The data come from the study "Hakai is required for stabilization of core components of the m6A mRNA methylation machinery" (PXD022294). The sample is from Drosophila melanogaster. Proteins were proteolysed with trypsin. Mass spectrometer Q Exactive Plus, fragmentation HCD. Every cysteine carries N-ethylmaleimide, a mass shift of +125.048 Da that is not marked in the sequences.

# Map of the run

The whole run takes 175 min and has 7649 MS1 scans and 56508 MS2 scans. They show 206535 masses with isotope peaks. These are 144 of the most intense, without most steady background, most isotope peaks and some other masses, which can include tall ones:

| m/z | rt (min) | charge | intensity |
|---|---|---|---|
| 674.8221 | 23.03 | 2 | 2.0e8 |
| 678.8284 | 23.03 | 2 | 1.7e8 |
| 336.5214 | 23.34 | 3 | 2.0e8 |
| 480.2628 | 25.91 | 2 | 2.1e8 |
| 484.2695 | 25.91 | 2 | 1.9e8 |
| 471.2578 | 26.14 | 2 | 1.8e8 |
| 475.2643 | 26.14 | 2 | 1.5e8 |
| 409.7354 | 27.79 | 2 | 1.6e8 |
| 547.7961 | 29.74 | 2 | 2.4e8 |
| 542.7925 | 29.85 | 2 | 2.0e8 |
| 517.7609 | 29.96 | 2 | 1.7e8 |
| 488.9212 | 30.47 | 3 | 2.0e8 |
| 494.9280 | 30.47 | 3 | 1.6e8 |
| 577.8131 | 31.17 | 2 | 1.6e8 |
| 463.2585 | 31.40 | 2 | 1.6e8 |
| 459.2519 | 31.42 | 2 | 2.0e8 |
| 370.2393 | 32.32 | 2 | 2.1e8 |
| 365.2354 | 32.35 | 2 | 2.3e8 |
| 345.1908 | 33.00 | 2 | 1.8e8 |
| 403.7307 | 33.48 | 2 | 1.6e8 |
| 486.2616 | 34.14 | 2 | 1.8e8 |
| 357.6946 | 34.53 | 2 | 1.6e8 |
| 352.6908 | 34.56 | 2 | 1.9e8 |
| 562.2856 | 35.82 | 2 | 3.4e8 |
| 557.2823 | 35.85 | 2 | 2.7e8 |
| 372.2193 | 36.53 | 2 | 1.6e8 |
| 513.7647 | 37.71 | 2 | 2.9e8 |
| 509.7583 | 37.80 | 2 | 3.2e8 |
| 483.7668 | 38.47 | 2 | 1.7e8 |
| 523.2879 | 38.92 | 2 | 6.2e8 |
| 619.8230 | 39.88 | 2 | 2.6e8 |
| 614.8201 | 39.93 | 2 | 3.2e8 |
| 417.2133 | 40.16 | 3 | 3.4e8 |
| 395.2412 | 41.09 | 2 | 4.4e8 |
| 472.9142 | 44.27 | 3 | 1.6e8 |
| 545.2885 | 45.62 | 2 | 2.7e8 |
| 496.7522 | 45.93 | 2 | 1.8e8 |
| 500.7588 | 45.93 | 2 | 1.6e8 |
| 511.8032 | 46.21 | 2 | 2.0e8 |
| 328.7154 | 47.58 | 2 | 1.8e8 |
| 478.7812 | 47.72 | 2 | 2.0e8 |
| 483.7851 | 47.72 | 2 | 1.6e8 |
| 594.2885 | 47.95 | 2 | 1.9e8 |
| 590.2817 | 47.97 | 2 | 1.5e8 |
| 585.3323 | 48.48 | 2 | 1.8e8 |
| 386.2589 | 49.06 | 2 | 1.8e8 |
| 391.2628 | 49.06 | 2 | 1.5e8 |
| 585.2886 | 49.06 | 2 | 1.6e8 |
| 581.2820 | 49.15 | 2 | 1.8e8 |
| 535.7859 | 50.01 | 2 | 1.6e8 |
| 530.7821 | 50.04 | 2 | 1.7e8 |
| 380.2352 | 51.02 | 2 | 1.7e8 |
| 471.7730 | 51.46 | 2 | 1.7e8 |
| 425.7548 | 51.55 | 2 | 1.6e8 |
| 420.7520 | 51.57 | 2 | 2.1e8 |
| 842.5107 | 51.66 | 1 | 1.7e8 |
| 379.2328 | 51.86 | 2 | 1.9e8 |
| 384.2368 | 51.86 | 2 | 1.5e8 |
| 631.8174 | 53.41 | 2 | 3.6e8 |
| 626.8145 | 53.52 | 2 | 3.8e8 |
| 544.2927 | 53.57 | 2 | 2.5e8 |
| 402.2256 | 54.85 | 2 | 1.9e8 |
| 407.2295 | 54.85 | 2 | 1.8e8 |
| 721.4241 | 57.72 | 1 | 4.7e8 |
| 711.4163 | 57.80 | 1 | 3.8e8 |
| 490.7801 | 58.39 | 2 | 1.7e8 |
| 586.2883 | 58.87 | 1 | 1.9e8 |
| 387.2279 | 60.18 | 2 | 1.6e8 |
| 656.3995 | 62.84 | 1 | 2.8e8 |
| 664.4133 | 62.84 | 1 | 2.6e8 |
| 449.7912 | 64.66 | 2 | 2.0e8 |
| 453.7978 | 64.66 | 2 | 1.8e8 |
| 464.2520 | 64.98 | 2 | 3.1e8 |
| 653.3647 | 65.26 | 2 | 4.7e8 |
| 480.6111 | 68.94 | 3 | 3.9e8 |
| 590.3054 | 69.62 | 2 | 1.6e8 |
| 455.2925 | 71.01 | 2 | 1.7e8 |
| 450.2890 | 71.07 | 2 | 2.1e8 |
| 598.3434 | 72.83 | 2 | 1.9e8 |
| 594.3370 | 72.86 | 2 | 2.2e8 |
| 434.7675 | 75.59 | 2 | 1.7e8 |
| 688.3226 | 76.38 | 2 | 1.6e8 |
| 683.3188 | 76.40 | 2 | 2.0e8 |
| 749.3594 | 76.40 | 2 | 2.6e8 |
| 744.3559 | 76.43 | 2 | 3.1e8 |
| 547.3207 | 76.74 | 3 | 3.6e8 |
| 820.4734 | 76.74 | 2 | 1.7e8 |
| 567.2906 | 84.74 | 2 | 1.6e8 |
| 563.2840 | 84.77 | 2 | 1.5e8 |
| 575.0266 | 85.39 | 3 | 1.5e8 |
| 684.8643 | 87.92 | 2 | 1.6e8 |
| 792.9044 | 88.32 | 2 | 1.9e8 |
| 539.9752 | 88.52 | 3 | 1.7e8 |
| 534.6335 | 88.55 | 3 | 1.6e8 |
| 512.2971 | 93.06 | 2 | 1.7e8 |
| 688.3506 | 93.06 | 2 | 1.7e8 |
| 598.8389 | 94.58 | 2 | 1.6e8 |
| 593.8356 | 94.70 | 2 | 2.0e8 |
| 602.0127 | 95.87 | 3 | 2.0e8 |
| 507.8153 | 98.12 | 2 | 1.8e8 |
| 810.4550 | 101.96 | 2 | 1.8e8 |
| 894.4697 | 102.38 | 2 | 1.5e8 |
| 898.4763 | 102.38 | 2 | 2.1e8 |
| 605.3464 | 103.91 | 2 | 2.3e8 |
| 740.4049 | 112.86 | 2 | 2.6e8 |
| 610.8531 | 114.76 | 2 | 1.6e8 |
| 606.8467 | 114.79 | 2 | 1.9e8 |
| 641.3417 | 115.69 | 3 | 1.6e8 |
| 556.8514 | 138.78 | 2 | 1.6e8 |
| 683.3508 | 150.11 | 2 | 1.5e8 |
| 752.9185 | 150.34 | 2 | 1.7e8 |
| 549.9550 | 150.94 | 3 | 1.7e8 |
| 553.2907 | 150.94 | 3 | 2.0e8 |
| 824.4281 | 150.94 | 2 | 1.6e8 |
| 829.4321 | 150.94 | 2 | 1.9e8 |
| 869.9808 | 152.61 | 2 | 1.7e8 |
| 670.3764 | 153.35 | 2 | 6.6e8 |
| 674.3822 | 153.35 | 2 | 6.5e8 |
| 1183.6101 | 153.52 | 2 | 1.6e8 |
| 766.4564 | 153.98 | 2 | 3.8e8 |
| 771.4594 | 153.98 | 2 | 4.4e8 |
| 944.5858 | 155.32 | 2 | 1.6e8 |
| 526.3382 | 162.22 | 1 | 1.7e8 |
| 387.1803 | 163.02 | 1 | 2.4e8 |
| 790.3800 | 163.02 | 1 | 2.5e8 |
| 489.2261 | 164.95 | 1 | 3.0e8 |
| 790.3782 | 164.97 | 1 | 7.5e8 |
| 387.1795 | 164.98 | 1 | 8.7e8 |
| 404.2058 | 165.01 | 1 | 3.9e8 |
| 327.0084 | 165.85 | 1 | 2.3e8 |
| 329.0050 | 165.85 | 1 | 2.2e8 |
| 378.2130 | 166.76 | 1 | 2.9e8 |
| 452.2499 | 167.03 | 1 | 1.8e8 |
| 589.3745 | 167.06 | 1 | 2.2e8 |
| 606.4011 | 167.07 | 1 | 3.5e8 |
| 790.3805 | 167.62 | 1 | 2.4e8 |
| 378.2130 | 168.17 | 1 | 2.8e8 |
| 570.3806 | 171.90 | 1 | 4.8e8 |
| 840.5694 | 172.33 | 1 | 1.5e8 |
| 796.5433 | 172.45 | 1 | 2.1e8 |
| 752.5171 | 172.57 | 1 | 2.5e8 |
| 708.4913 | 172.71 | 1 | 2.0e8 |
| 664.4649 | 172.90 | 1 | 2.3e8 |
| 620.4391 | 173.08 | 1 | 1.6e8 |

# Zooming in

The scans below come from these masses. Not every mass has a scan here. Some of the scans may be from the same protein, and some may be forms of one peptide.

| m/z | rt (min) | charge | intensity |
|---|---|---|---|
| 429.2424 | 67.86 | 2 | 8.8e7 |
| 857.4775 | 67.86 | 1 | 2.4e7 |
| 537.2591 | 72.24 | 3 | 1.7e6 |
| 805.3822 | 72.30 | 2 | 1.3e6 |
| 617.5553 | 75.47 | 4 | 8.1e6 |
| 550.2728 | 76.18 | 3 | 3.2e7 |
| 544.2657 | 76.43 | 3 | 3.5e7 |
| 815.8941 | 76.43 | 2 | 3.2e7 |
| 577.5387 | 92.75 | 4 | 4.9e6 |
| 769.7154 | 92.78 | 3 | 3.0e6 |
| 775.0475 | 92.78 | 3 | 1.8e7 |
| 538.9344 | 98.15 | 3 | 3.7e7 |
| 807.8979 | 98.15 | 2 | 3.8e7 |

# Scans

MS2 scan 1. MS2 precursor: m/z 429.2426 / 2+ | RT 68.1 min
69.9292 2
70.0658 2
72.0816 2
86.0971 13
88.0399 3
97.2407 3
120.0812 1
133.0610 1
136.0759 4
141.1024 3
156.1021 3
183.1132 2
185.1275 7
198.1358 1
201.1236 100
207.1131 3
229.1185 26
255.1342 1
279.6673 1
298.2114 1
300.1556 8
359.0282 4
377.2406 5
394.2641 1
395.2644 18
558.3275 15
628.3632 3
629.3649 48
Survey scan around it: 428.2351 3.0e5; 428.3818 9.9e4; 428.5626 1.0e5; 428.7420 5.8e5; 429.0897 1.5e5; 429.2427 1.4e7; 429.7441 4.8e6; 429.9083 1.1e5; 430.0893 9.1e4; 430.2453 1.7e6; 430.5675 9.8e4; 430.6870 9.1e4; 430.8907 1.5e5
Identified fragments:
m/z 185.1275: y1
m/z 298.2114: y2
m/z 395.2644: y3
m/z 558.3275: y4
m/z 279.6673: y4^2
m/z 629.3649: y5
m/z 229.1185: b2
m/z 300.1556: b3
m/z 88.0399: a1
m/z 201.1236: a2
m/z 70.0658: immonium P
m/z 86.0971: immonium L/I
m/z 136.0759: immonium Y
Match: DIAYPLR[+10.0083] [0.99]

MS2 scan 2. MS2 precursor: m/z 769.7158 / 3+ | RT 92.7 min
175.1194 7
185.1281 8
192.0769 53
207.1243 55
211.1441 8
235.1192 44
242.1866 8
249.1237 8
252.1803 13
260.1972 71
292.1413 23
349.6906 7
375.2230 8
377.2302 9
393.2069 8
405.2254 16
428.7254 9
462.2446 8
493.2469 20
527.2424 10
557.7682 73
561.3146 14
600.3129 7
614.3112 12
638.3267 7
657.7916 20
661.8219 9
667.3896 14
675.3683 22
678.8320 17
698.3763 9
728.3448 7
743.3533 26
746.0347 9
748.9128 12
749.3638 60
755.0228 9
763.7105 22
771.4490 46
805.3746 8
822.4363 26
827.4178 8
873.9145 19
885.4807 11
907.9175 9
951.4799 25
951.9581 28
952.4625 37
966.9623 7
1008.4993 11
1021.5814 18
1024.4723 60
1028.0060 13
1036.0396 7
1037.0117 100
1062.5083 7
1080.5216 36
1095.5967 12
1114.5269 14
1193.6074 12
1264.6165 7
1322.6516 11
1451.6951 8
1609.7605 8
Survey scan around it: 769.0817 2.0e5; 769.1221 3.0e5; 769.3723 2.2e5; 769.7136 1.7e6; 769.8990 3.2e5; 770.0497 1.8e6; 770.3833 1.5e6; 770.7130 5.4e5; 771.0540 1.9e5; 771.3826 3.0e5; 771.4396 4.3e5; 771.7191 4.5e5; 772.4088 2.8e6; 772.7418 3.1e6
Identified fragments:
m/z 260.1972: y2
m/z 375.2230: y3
m/z 675.3683: y6
m/z 822.4363: y7
m/z 951.4799: y8
m/z 1080.5216: y9
m/z 1193.6074: y10
m/z 1322.6516: y11
m/z 661.8219: y11^2
m/z 1451.6951: y12
m/z 1609.7605: y14
m/z 873.9145: y15^2
m/z 951.9581: y17^2
m/z 1008.4993: y18^2
m/z 1037.0117: y19^2
m/z 235.1192: b2
m/z 292.1413: b3
m/z 405.2254: b4
m/z 462.2446: b5
m/z 561.3146: b6
m/z 698.3763: b7
m/z 349.6906: b7^2
m/z 393.2069: b8^2
m/z 428.7254: b9^2
m/z 493.2469: b10^2
m/z 1114.5269: b11
m/z 557.7682: b11^2
m/z 614.3112: b12^2
m/z 678.8320: b13^2
m/z 743.3533: b14^2
m/z 966.9623: b18^2
m/z 1024.4723: b19^2
m/z 242.1866: y2-H2O
m/z 1062.5083: y9-H2O
m/z 1028.0060: y19-H2O^2
m/z 207.1243: a2
m/z 377.2302: a4
m/z 763.7105: precursor-H2O^3
m/z 952.4625: y17^2 isotope
Match: [+26.0157]-AHGIGVHSAEEIEEFGKDDLK [0.80]

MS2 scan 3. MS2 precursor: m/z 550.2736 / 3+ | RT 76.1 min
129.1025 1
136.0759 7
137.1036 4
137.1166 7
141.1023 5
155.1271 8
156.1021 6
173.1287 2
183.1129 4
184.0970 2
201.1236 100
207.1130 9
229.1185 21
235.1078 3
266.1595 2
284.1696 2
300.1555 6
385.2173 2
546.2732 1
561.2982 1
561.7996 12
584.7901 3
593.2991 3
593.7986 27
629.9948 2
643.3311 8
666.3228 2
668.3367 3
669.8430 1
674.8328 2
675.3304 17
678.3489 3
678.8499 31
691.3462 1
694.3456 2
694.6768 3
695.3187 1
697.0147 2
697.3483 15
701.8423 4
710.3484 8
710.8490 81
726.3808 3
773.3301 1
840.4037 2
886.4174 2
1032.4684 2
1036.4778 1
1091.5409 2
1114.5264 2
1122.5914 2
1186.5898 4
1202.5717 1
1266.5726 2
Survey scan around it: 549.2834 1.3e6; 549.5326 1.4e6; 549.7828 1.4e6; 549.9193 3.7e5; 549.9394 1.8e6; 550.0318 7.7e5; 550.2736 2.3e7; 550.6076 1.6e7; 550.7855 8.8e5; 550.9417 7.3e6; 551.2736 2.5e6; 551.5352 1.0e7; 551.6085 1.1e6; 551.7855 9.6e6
Against scan 1, this peptide measures about 791.33 Da heavier. The peaks in common include that scan's b2 and b3. Shifted by that mass, divided by the ion's charge: scan 1's y3 to 1186.5898 (y9 here), y4^2 to 675.3304 (y10^2 here).
Identified fragments:
m/z 155.1271: y1
m/z 284.1696: y2
m/z 385.2173: y3
m/z 695.3187: y5
m/z 1186.5898: y9
m/z 593.7986: y9^2
m/z 675.3304: y10^2
m/z 710.8490: y11^2
m/z 229.1185: b2
m/z 300.1555: b3
m/z 137.1166: y1-H2O
m/z 266.1595: y2-H2O
m/z 1122.5914: y9-CH4SO
m/z 561.7996: y9-CH4SO^2
m/z 584.7901: y9-H2O^2
m/z 643.3311: y10-CH4SO^2
m/z 666.3228: y10-H2O^2
m/z 678.8499: y11-CH4SO^2
m/z 701.8423: y11-H2O^2
m/z 201.1236: a2
m/z 207.1130: int. AY-CO
m/z 235.1078: int. AY
m/z 136.0759: immonium Y
Match: DIAYPLR[+10.0083]DYM[+15.9949]TEK[+8.0142] [0.99]

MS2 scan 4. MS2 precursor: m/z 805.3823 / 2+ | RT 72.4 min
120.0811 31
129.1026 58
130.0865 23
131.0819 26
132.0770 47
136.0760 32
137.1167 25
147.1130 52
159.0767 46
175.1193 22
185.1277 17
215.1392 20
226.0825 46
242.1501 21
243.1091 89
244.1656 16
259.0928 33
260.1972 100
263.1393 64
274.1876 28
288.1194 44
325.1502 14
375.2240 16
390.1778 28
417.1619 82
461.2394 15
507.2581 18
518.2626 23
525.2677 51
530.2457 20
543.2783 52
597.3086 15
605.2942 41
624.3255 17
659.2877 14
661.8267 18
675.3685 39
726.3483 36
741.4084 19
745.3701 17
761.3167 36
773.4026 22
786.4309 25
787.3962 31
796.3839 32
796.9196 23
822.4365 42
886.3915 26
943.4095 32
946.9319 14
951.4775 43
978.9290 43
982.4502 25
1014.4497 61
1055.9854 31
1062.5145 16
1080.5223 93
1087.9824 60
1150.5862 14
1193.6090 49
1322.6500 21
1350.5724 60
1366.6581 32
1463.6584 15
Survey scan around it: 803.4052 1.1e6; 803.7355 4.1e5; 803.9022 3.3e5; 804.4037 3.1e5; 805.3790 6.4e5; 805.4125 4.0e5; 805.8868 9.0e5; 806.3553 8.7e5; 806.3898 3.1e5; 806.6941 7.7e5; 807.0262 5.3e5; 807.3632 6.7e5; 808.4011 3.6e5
Identified fragments:
m/z 147.1130: y1
m/z 260.1972: y2
m/z 375.2240: y3
m/z 675.3685: y6
m/z 822.4365: y7
m/z 951.4775: y8
m/z 1080.5223: y9
m/z 1193.6090: y10
m/z 597.3086: y10^2
m/z 1322.6500: y11
m/z 661.8267: y11^2
m/z 726.3483: y12^2
m/z 159.0767: b2
m/z 288.1194: b3
m/z 417.1619: b4
m/z 530.2457: b5
m/z 659.2877: b6
m/z 1350.5724: b12
m/z 1463.6584: b13
m/z 129.1026: y1-H2O
m/z 130.0865: y1-NH3
m/z 1062.5145: y9-H2O
m/z 131.0819: a2
m/z 796.3839: precursor-H2O^2
m/z 259.0928: int. EE
m/z 120.0811: immonium F
Match: SAEEIEEFGKDDLK [0.99]

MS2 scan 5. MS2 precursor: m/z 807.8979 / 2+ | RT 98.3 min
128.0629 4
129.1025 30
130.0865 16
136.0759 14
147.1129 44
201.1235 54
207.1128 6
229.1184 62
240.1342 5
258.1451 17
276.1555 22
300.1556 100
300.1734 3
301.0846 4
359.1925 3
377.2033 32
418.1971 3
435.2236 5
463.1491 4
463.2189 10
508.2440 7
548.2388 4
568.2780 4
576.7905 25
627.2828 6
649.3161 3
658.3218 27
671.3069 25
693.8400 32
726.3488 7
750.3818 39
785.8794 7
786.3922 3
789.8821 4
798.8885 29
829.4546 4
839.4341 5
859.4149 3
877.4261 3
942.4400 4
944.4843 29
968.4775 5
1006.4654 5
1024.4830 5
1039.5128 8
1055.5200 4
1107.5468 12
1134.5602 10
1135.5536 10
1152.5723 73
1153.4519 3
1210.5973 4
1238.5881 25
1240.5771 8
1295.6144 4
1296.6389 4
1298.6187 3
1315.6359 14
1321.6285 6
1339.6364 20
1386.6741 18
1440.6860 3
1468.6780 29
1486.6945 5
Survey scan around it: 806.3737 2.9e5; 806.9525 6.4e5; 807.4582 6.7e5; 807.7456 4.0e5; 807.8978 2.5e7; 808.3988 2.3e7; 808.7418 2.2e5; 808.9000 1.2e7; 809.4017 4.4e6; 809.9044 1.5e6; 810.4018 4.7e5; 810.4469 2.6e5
Against scan 1, the neutral mass is about 757.31 Da heavier. Shared peaks include that scan's b2 and b3. Moved by the same mass, divided by the ion's charge: scan 1's y1 to 942.4400 (y7 here), y2 to 1055.5200 (y8 here), y3 to 1152.5723 (y9 here), y4 to 1315.6359 (y10 here), y4^2 to 658.3218 (y10^2 here).
Identified fragments:
m/z 147.1129: y1
m/z 276.1555: y2
m/z 377.2033: y3
m/z 508.2440: y4
m/z 671.3069: y5
m/z 942.4400: y7
m/z 1055.5200: y8
m/z 1152.5723: y9
m/z 576.7905: y9^2
m/z 1315.6359: y10
m/z 658.3218: y10^2
m/z 1386.6741: y11
m/z 693.8400: y11^2
m/z 750.3818: y12^2
m/z 229.1184: b2
m/z 300.1556: b3
m/z 463.2189: b4
m/z 829.4546: b7
m/z 944.4843: b8
m/z 1107.5468: b9
m/z 1238.5881: b10
m/z 1339.6364: b11
m/z 1468.6780: b12
m/z 129.1025: y1-H2O
m/z 130.0865: y1-NH3
m/z 258.1451: y2-H2O
m/z 359.1925: y3-H2O
m/z 1134.5602: y9-H2O
m/z 1135.5536: y9-NH3
m/z 568.2780: y9-NH3^2
m/z 1298.6187: y10-NH3
m/z 649.3161: y10-H2O^2
m/z 1321.6285: b11-H2O
m/z 201.1235: a2
m/z 435.2236: a4
m/z 1210.5973: a10
m/z 1440.6860: a12
m/z 798.8885: precursor-H2O^2
m/z 136.0759: immonium Y
Match: DIAYPLRDYMTEK [0.99]

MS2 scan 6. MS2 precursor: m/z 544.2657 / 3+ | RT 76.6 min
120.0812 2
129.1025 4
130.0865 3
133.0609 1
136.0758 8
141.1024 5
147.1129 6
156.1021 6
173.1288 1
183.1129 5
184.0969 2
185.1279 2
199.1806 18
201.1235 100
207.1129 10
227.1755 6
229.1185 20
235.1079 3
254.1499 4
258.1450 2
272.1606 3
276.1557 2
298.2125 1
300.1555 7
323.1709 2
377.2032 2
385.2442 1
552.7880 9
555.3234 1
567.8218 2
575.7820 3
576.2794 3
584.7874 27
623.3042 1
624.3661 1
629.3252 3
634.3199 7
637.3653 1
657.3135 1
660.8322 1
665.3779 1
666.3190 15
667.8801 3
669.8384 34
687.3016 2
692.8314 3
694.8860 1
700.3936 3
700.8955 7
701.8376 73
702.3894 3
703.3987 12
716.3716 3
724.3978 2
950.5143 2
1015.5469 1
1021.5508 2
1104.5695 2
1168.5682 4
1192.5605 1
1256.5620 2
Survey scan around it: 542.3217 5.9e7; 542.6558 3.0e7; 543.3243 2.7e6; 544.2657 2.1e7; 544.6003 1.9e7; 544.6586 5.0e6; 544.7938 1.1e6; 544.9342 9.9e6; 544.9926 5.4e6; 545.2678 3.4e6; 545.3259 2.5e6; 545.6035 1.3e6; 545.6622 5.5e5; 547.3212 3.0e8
Relative to scan 5, the neutral mass is about 15.99 Da heavier. Recurring here: scan 5's b2, b3, y1, y2 and y3. Shifted by that mass, divided by the ion's charge: that scan's y5 to 687.3016, y9 to 1168.5682, y9^2 to 584.7874, y10^2 to 666.3190, y11^2 to 701.8376.
Identified fragments:
m/z 147.1129: y1
m/z 276.1557: y2
m/z 377.2032: y3
m/z 687.3016: y5
m/z 1168.5682: y9
m/z 584.7874: y9^2
m/z 666.3190: y10^2
m/z 701.8376: y11^2
m/z 229.1185: b2
m/z 300.1555: b3
m/z 129.1025: y1-H2O
m/z 130.0865: y1-NH3
m/z 258.1450: y2-H2O
m/z 623.3042: y5-CH4SO
m/z 1104.5695: y9-CH4SO
m/z 552.7880: y9-CH4SO^2
m/z 575.7820: y9-H2O^2
m/z 576.2794: y9-NH3^2
m/z 634.3199: y10-CH4SO^2
m/z 657.3135: y10-H2O^2
m/z 669.8384: y11-CH4SO^2
m/z 692.8314: y11-H2O^2
m/z 201.1235: a2
m/z 272.1606: a3
m/z 185.1279: int. IA
m/z 207.1129: int. AY-CO
m/z 235.1079: int. AY
m/z 136.0758: immonium Y
Match: DIAYPLRDYM[+15.9949]TEK [0.99]

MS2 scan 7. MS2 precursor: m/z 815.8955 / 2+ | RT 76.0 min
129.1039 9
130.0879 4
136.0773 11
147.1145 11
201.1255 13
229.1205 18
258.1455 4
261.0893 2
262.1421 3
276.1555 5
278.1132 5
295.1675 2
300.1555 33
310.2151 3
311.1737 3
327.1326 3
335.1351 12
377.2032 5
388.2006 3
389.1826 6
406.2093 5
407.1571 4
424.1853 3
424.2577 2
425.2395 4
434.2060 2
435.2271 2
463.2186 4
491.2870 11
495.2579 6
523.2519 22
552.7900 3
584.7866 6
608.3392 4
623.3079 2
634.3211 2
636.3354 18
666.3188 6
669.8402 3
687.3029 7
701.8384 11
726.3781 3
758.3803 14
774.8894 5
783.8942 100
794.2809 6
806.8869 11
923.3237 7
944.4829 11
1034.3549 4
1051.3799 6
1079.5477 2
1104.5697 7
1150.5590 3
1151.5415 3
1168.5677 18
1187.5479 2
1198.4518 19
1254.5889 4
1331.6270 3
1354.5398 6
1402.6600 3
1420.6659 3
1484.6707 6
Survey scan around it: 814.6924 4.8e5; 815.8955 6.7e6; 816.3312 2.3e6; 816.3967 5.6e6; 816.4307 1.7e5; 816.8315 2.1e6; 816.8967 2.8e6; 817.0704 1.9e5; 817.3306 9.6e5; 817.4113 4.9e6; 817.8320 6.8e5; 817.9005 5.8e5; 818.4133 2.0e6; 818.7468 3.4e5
Same neutral mass as scan 6, at another charge. Recurring here: that scan's y1, y2, y3, y5, y9, y9^2, y10^2 and y11^2.
Identified fragments:
m/z 147.1145: y1
m/z 276.1555: y2
m/z 377.2032: y3
m/z 687.3029: y5
m/z 1168.5677: y9
m/z 584.7866: y9^2
m/z 1331.6270: y10
m/z 666.3188: y10^2
m/z 1402.6600: y11
m/z 701.8384: y11^2
m/z 758.3803: y12^2
m/z 229.1205: b2
m/z 300.1555: b3
m/z 463.2186: b4
m/z 944.4829: b8
m/z 1254.5889: b10
m/z 1484.6707: b12
m/z 129.1039: y1-H2O
m/z 130.0879: y1-NH3
m/z 258.1455: y2-H2O
m/z 623.3079: y5-CH4SO
m/z 1104.5697: y9-CH4SO
m/z 1150.5590: y9-H2O
m/z 1151.5415: y9-NH3
m/z 552.7900: y9-CH4SO^2
m/z 634.3211: y10-CH4SO^2
m/z 669.8402: y11-CH4SO^2
m/z 726.3781: y12-CH4SO^2
m/z 1420.6659: b12-CH4SO
m/z 201.1255: a2
m/z 435.2271: a4
m/z 783.8942: precursor-CH4SO^2
m/z 806.8869: precursor-H2O^2
m/z 136.0773: immonium Y
Match: DIAYPLRDYM[+15.9949]TEK [0.99]

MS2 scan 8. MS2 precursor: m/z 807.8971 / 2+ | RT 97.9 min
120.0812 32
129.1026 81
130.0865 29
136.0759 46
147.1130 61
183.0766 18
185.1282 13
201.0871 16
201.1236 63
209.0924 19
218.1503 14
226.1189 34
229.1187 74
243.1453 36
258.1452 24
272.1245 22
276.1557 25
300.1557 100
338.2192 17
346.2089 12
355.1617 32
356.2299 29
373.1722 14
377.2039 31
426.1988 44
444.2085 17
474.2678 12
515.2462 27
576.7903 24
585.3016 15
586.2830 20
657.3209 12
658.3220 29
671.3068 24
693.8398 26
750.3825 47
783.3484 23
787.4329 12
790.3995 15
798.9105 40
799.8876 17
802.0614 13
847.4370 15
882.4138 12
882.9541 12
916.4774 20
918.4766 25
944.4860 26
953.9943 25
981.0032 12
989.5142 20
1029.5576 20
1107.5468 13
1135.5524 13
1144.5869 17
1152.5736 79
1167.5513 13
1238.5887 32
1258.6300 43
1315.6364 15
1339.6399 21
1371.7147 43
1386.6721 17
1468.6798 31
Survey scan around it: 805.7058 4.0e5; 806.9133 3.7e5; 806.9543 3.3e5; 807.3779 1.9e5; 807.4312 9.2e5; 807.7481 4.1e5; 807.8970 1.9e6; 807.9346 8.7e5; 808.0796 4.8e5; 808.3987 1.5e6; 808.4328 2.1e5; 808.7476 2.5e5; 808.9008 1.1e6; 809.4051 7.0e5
Same precursor as scan 5 and at about the same time. Shared peaks include scan 5's y5, y9, y9^2, y10, y10^2, y11, y11^2 and y12^2.
Identified fragments:
m/z 147.1130: y1
m/z 276.1557: y2
m/z 377.2039: y3
m/z 671.3068: y5
m/z 1152.5736: y9
m/z 576.7903: y9^2
m/z 1315.6364: y10
m/z 658.3220: y10^2
m/z 1386.6721: y11
m/z 693.8398: y11^2
m/z 750.3825: y12^2
m/z 229.1187: b2
m/z 300.1557: b3
m/z 944.4860: b8
m/z 1107.5468: b9
m/z 1238.5887: b10
m/z 1339.6399: b11
m/z 1468.6798: b12
m/z 129.1026: y1-H2O
m/z 130.0865: y1-NH3
m/z 258.1452: y2-H2O
m/z 1135.5524: y9-NH3
m/z 201.1236: a2
m/z 185.1282: int. IA
m/z 136.0759: immonium Y
Match: DIAYPLRDYMTEK [0.99]
Probable second peptide in the scan: NKLNDLEEALQQAK/2 at m/z 807.43, with y2 218.1503, b2 243.1453, y3 346.2089, b3 356.2299, y4 474.2678, b5 585.3016, y7 787.4329, y8 916.4774, y9 1029.5576, y10 1144.5869, y11 1258.6300, y12 1371.7147

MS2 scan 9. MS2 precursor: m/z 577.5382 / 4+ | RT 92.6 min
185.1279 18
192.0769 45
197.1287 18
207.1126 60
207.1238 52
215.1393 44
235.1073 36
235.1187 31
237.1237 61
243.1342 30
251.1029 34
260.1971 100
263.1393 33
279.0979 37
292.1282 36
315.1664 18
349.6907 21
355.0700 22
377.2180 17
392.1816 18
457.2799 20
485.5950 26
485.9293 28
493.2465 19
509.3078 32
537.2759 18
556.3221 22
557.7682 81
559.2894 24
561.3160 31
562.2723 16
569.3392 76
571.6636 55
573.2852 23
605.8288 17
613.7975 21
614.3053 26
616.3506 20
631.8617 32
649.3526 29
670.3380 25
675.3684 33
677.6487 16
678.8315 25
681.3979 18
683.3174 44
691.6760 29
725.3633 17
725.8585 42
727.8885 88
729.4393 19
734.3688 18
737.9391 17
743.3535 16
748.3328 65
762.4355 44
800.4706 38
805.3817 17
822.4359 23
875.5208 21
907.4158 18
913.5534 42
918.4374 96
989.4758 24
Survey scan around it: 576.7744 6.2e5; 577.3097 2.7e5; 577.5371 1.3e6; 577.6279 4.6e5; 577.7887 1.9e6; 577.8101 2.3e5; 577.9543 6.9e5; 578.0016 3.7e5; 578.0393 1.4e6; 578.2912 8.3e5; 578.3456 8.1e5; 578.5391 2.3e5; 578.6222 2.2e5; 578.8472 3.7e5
Against scan 4, this peptide measures about 697.37 Da heavier. Recurring here: scan 4's y2, y6 and y7.
Identified fragments:
m/z 260.1971: y2
m/z 675.3684: y6
m/z 822.4359: y7
m/z 805.3817: y14^2
m/z 691.6760: y19^3
m/z 235.1187: b2
m/z 561.3160: b6
m/z 349.6907: b7^2
m/z 493.2465: b10^2
m/z 557.7682: b11^2
m/z 614.3053: b12^2
m/z 678.8315: b13^2
m/z 743.3535: b14^2
m/z 683.3174: b19^3
m/z 207.1238: a2
m/z 573.2852: precursor-NH3^4
Match: [+26.0157]-AHGIGVHSAEEIEEFGKDDLK [0.70]

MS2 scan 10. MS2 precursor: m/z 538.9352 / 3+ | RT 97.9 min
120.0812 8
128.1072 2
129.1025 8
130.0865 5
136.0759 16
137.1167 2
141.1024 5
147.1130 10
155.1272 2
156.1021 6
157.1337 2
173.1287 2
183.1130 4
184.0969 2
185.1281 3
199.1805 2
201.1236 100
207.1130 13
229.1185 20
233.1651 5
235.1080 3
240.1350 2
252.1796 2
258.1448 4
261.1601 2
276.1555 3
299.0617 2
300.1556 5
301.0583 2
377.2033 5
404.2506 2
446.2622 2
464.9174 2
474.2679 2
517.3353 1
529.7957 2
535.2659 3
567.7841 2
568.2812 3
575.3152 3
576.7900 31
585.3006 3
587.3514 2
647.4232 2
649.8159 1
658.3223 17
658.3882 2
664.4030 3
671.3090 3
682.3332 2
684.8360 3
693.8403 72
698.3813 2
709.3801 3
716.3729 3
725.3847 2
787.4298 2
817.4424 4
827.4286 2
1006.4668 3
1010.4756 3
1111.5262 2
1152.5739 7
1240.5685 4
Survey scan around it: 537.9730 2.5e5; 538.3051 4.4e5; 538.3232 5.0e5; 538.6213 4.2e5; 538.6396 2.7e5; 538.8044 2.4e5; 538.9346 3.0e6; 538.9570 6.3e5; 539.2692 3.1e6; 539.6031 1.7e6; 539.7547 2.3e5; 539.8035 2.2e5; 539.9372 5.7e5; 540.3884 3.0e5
Same neutral mass as scan 5, in a different charge state and at about the same time. The peaks in common include scan 5's y1, y2, y3, y5, y9, y9^2, y10^2 and y11^2.
Identified fragments:
m/z 147.1130: y1
m/z 276.1555: y2
m/z 377.2033: y3
m/z 671.3090: y5
m/z 1152.5739: y9
m/z 576.7900: y9^2
m/z 658.3223: y10^2
m/z 693.8403: y11^2
m/z 229.1185: b2
m/z 300.1556: b3
m/z 129.1025: y1-H2O
m/z 130.0865: y1-NH3
m/z 258.1448: y2-H2O
m/z 567.7841: y9-H2O^2
m/z 568.2812: y9-NH3^2
m/z 684.8360: y11-H2O^2
m/z 201.1236: a2
m/z 157.1337: int. IA-CO
m/z 185.1281: int. IA
m/z 207.1130: int. AY-CO
m/z 235.1080: int. AY
m/z 136.0759: immonium Y
Match: DIAYPLRDYMTEK [0.99]

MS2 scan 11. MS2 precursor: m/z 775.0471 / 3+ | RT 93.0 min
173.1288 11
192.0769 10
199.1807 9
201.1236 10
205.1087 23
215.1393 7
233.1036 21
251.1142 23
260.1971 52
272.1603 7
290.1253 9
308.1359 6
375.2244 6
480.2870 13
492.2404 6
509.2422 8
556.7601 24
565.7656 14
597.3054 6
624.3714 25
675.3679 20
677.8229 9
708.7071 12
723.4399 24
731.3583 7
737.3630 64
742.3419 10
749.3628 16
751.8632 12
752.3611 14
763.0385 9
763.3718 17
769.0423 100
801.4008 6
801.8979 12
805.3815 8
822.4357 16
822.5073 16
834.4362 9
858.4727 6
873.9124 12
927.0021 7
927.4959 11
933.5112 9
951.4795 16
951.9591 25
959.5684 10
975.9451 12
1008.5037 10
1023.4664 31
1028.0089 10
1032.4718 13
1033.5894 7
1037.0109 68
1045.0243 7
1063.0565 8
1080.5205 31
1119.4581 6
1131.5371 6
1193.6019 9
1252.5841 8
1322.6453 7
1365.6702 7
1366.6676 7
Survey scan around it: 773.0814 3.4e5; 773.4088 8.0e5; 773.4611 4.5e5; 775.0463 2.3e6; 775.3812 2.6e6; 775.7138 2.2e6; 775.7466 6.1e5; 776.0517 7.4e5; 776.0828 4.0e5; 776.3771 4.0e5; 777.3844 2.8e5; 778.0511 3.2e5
Relative to scan 4, the neutral mass is about 713.37 Da heavier. The peaks in common include scan 4's y3, y6, y7, y8, y9, y10, y10^2 and y11.
Identified fragments:
m/z 260.1971: y2
m/z 375.2244: y3
m/z 675.3679: y6
m/z 822.4357: y7
m/z 951.4795: y8
m/z 1080.5205: y9
m/z 1193.6019: y10
m/z 597.3054: y10^2
m/z 1322.6453: y11
m/z 805.3815: y14^2
m/z 873.9124: y15^2
m/z 951.9591: y17^2
m/z 1008.5037: y18^2
m/z 1037.0109: y19^2
m/z 737.3630: y20^3
m/z 251.1142: b2
m/z 308.1359: b3
m/z 801.4008: b8
m/z 565.7656: b11^2
m/z 1032.4718: b19^2
m/z 1028.0089: y19-H2O^2
m/z 233.1036: b2-H2O
m/z 290.1253: b3-H2O
m/z 492.2404: b10-H2O^2
m/z 556.7601: b11-H2O^2
m/z 677.8229: b13-H2O^2
m/z 742.3419: b14-H2O^2
m/z 1023.4664: b19-H2O^2
m/z 769.0423: precursor-H2O^3
Match: [+42.0106]-AHGIGVHSAEEIEEFGKDDLK [0.75]

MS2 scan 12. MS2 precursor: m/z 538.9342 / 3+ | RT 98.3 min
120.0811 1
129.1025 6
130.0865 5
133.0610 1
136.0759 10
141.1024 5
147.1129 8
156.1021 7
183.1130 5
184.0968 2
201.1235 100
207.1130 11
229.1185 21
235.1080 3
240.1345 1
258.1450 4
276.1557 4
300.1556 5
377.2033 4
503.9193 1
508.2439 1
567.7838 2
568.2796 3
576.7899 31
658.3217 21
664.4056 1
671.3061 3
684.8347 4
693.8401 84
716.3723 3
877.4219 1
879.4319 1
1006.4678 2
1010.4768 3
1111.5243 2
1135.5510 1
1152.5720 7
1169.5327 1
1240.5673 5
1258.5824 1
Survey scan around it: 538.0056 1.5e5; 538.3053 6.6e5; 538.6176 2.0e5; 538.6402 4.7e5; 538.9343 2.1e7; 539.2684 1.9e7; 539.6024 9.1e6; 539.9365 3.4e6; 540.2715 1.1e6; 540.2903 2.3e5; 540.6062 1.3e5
The same neutral mass as scan 5, at another charge and at about the same time. Shared peaks include that scan's y2, y3, y4, y5, y9, y9^2, y10^2 and y11^2.
Identified fragments:
m/z 147.1129: y1
m/z 276.1557: y2
m/z 377.2033: y3
m/z 508.2439: y4
m/z 671.3061: y5
m/z 1152.5720: y9
m/z 576.7899: y9^2
m/z 658.3217: y10^2
m/z 693.8401: y11^2
m/z 229.1185: b2
m/z 300.1556: b3
m/z 129.1025: y1-H2O
m/z 130.0865: y1-NH3
m/z 258.1450: y2-H2O
m/z 1135.5510: y9-NH3
m/z 567.7838: y9-H2O^2
m/z 568.2796: y9-NH3^2
m/z 684.8347: y11-H2O^2
m/z 201.1235: a2
m/z 207.1130: int. AY-CO
m/z 235.1080: int. AY
m/z 136.0759: immonium Y
Match: DIAYPLRDYMTEK [0.99]

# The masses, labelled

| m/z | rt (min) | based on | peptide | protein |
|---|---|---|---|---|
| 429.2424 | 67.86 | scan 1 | DIAYPLR[+10.0083] | fax |
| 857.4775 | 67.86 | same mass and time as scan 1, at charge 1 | DIAYPLR[+10.0083] | fax |
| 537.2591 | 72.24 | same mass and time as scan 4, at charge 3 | SAEEIEEFGKDDLK | fax |
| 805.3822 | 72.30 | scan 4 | SAEEIEEFGKDDLK | fax |
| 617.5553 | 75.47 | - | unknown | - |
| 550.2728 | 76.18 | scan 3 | DIAYPLR[+10.0083]DYM[+15.9949]TEK[+8.0142] | fax |
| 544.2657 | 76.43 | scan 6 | DIAYPLRDYM[+15.9949]TEK | fax |
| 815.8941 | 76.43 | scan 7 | DIAYPLRDYM[+15.9949]TEK | fax |
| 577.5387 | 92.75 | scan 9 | [+26.0157]-AHGIGVHSAEEIEEFGKDDLK (uncertain) | fax, if the peptide is right |
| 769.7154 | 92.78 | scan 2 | [+26.0157]-AHGIGVHSAEEIEEFGKDDLK (uncertain) | fax, if the peptide is right |
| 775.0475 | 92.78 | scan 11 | [+42.0106]-AHGIGVHSAEEIEEFGKDDLK (uncertain) | fax, if the peptide is right |
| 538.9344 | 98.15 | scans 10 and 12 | DIAYPLRDYMTEK | fax |
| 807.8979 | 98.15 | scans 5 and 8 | DIAYPLRDYMTEK | fax |

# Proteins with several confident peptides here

- Scans 1, 3, 4, 5, 6, 7, 8, 10 and 12: 3 peptides of Failed axon connections (fax, Q95RI5). These scans cover residues 269-282 and 319-331 of its 418 residues. Scans 2, 9 and 11 may belong here too.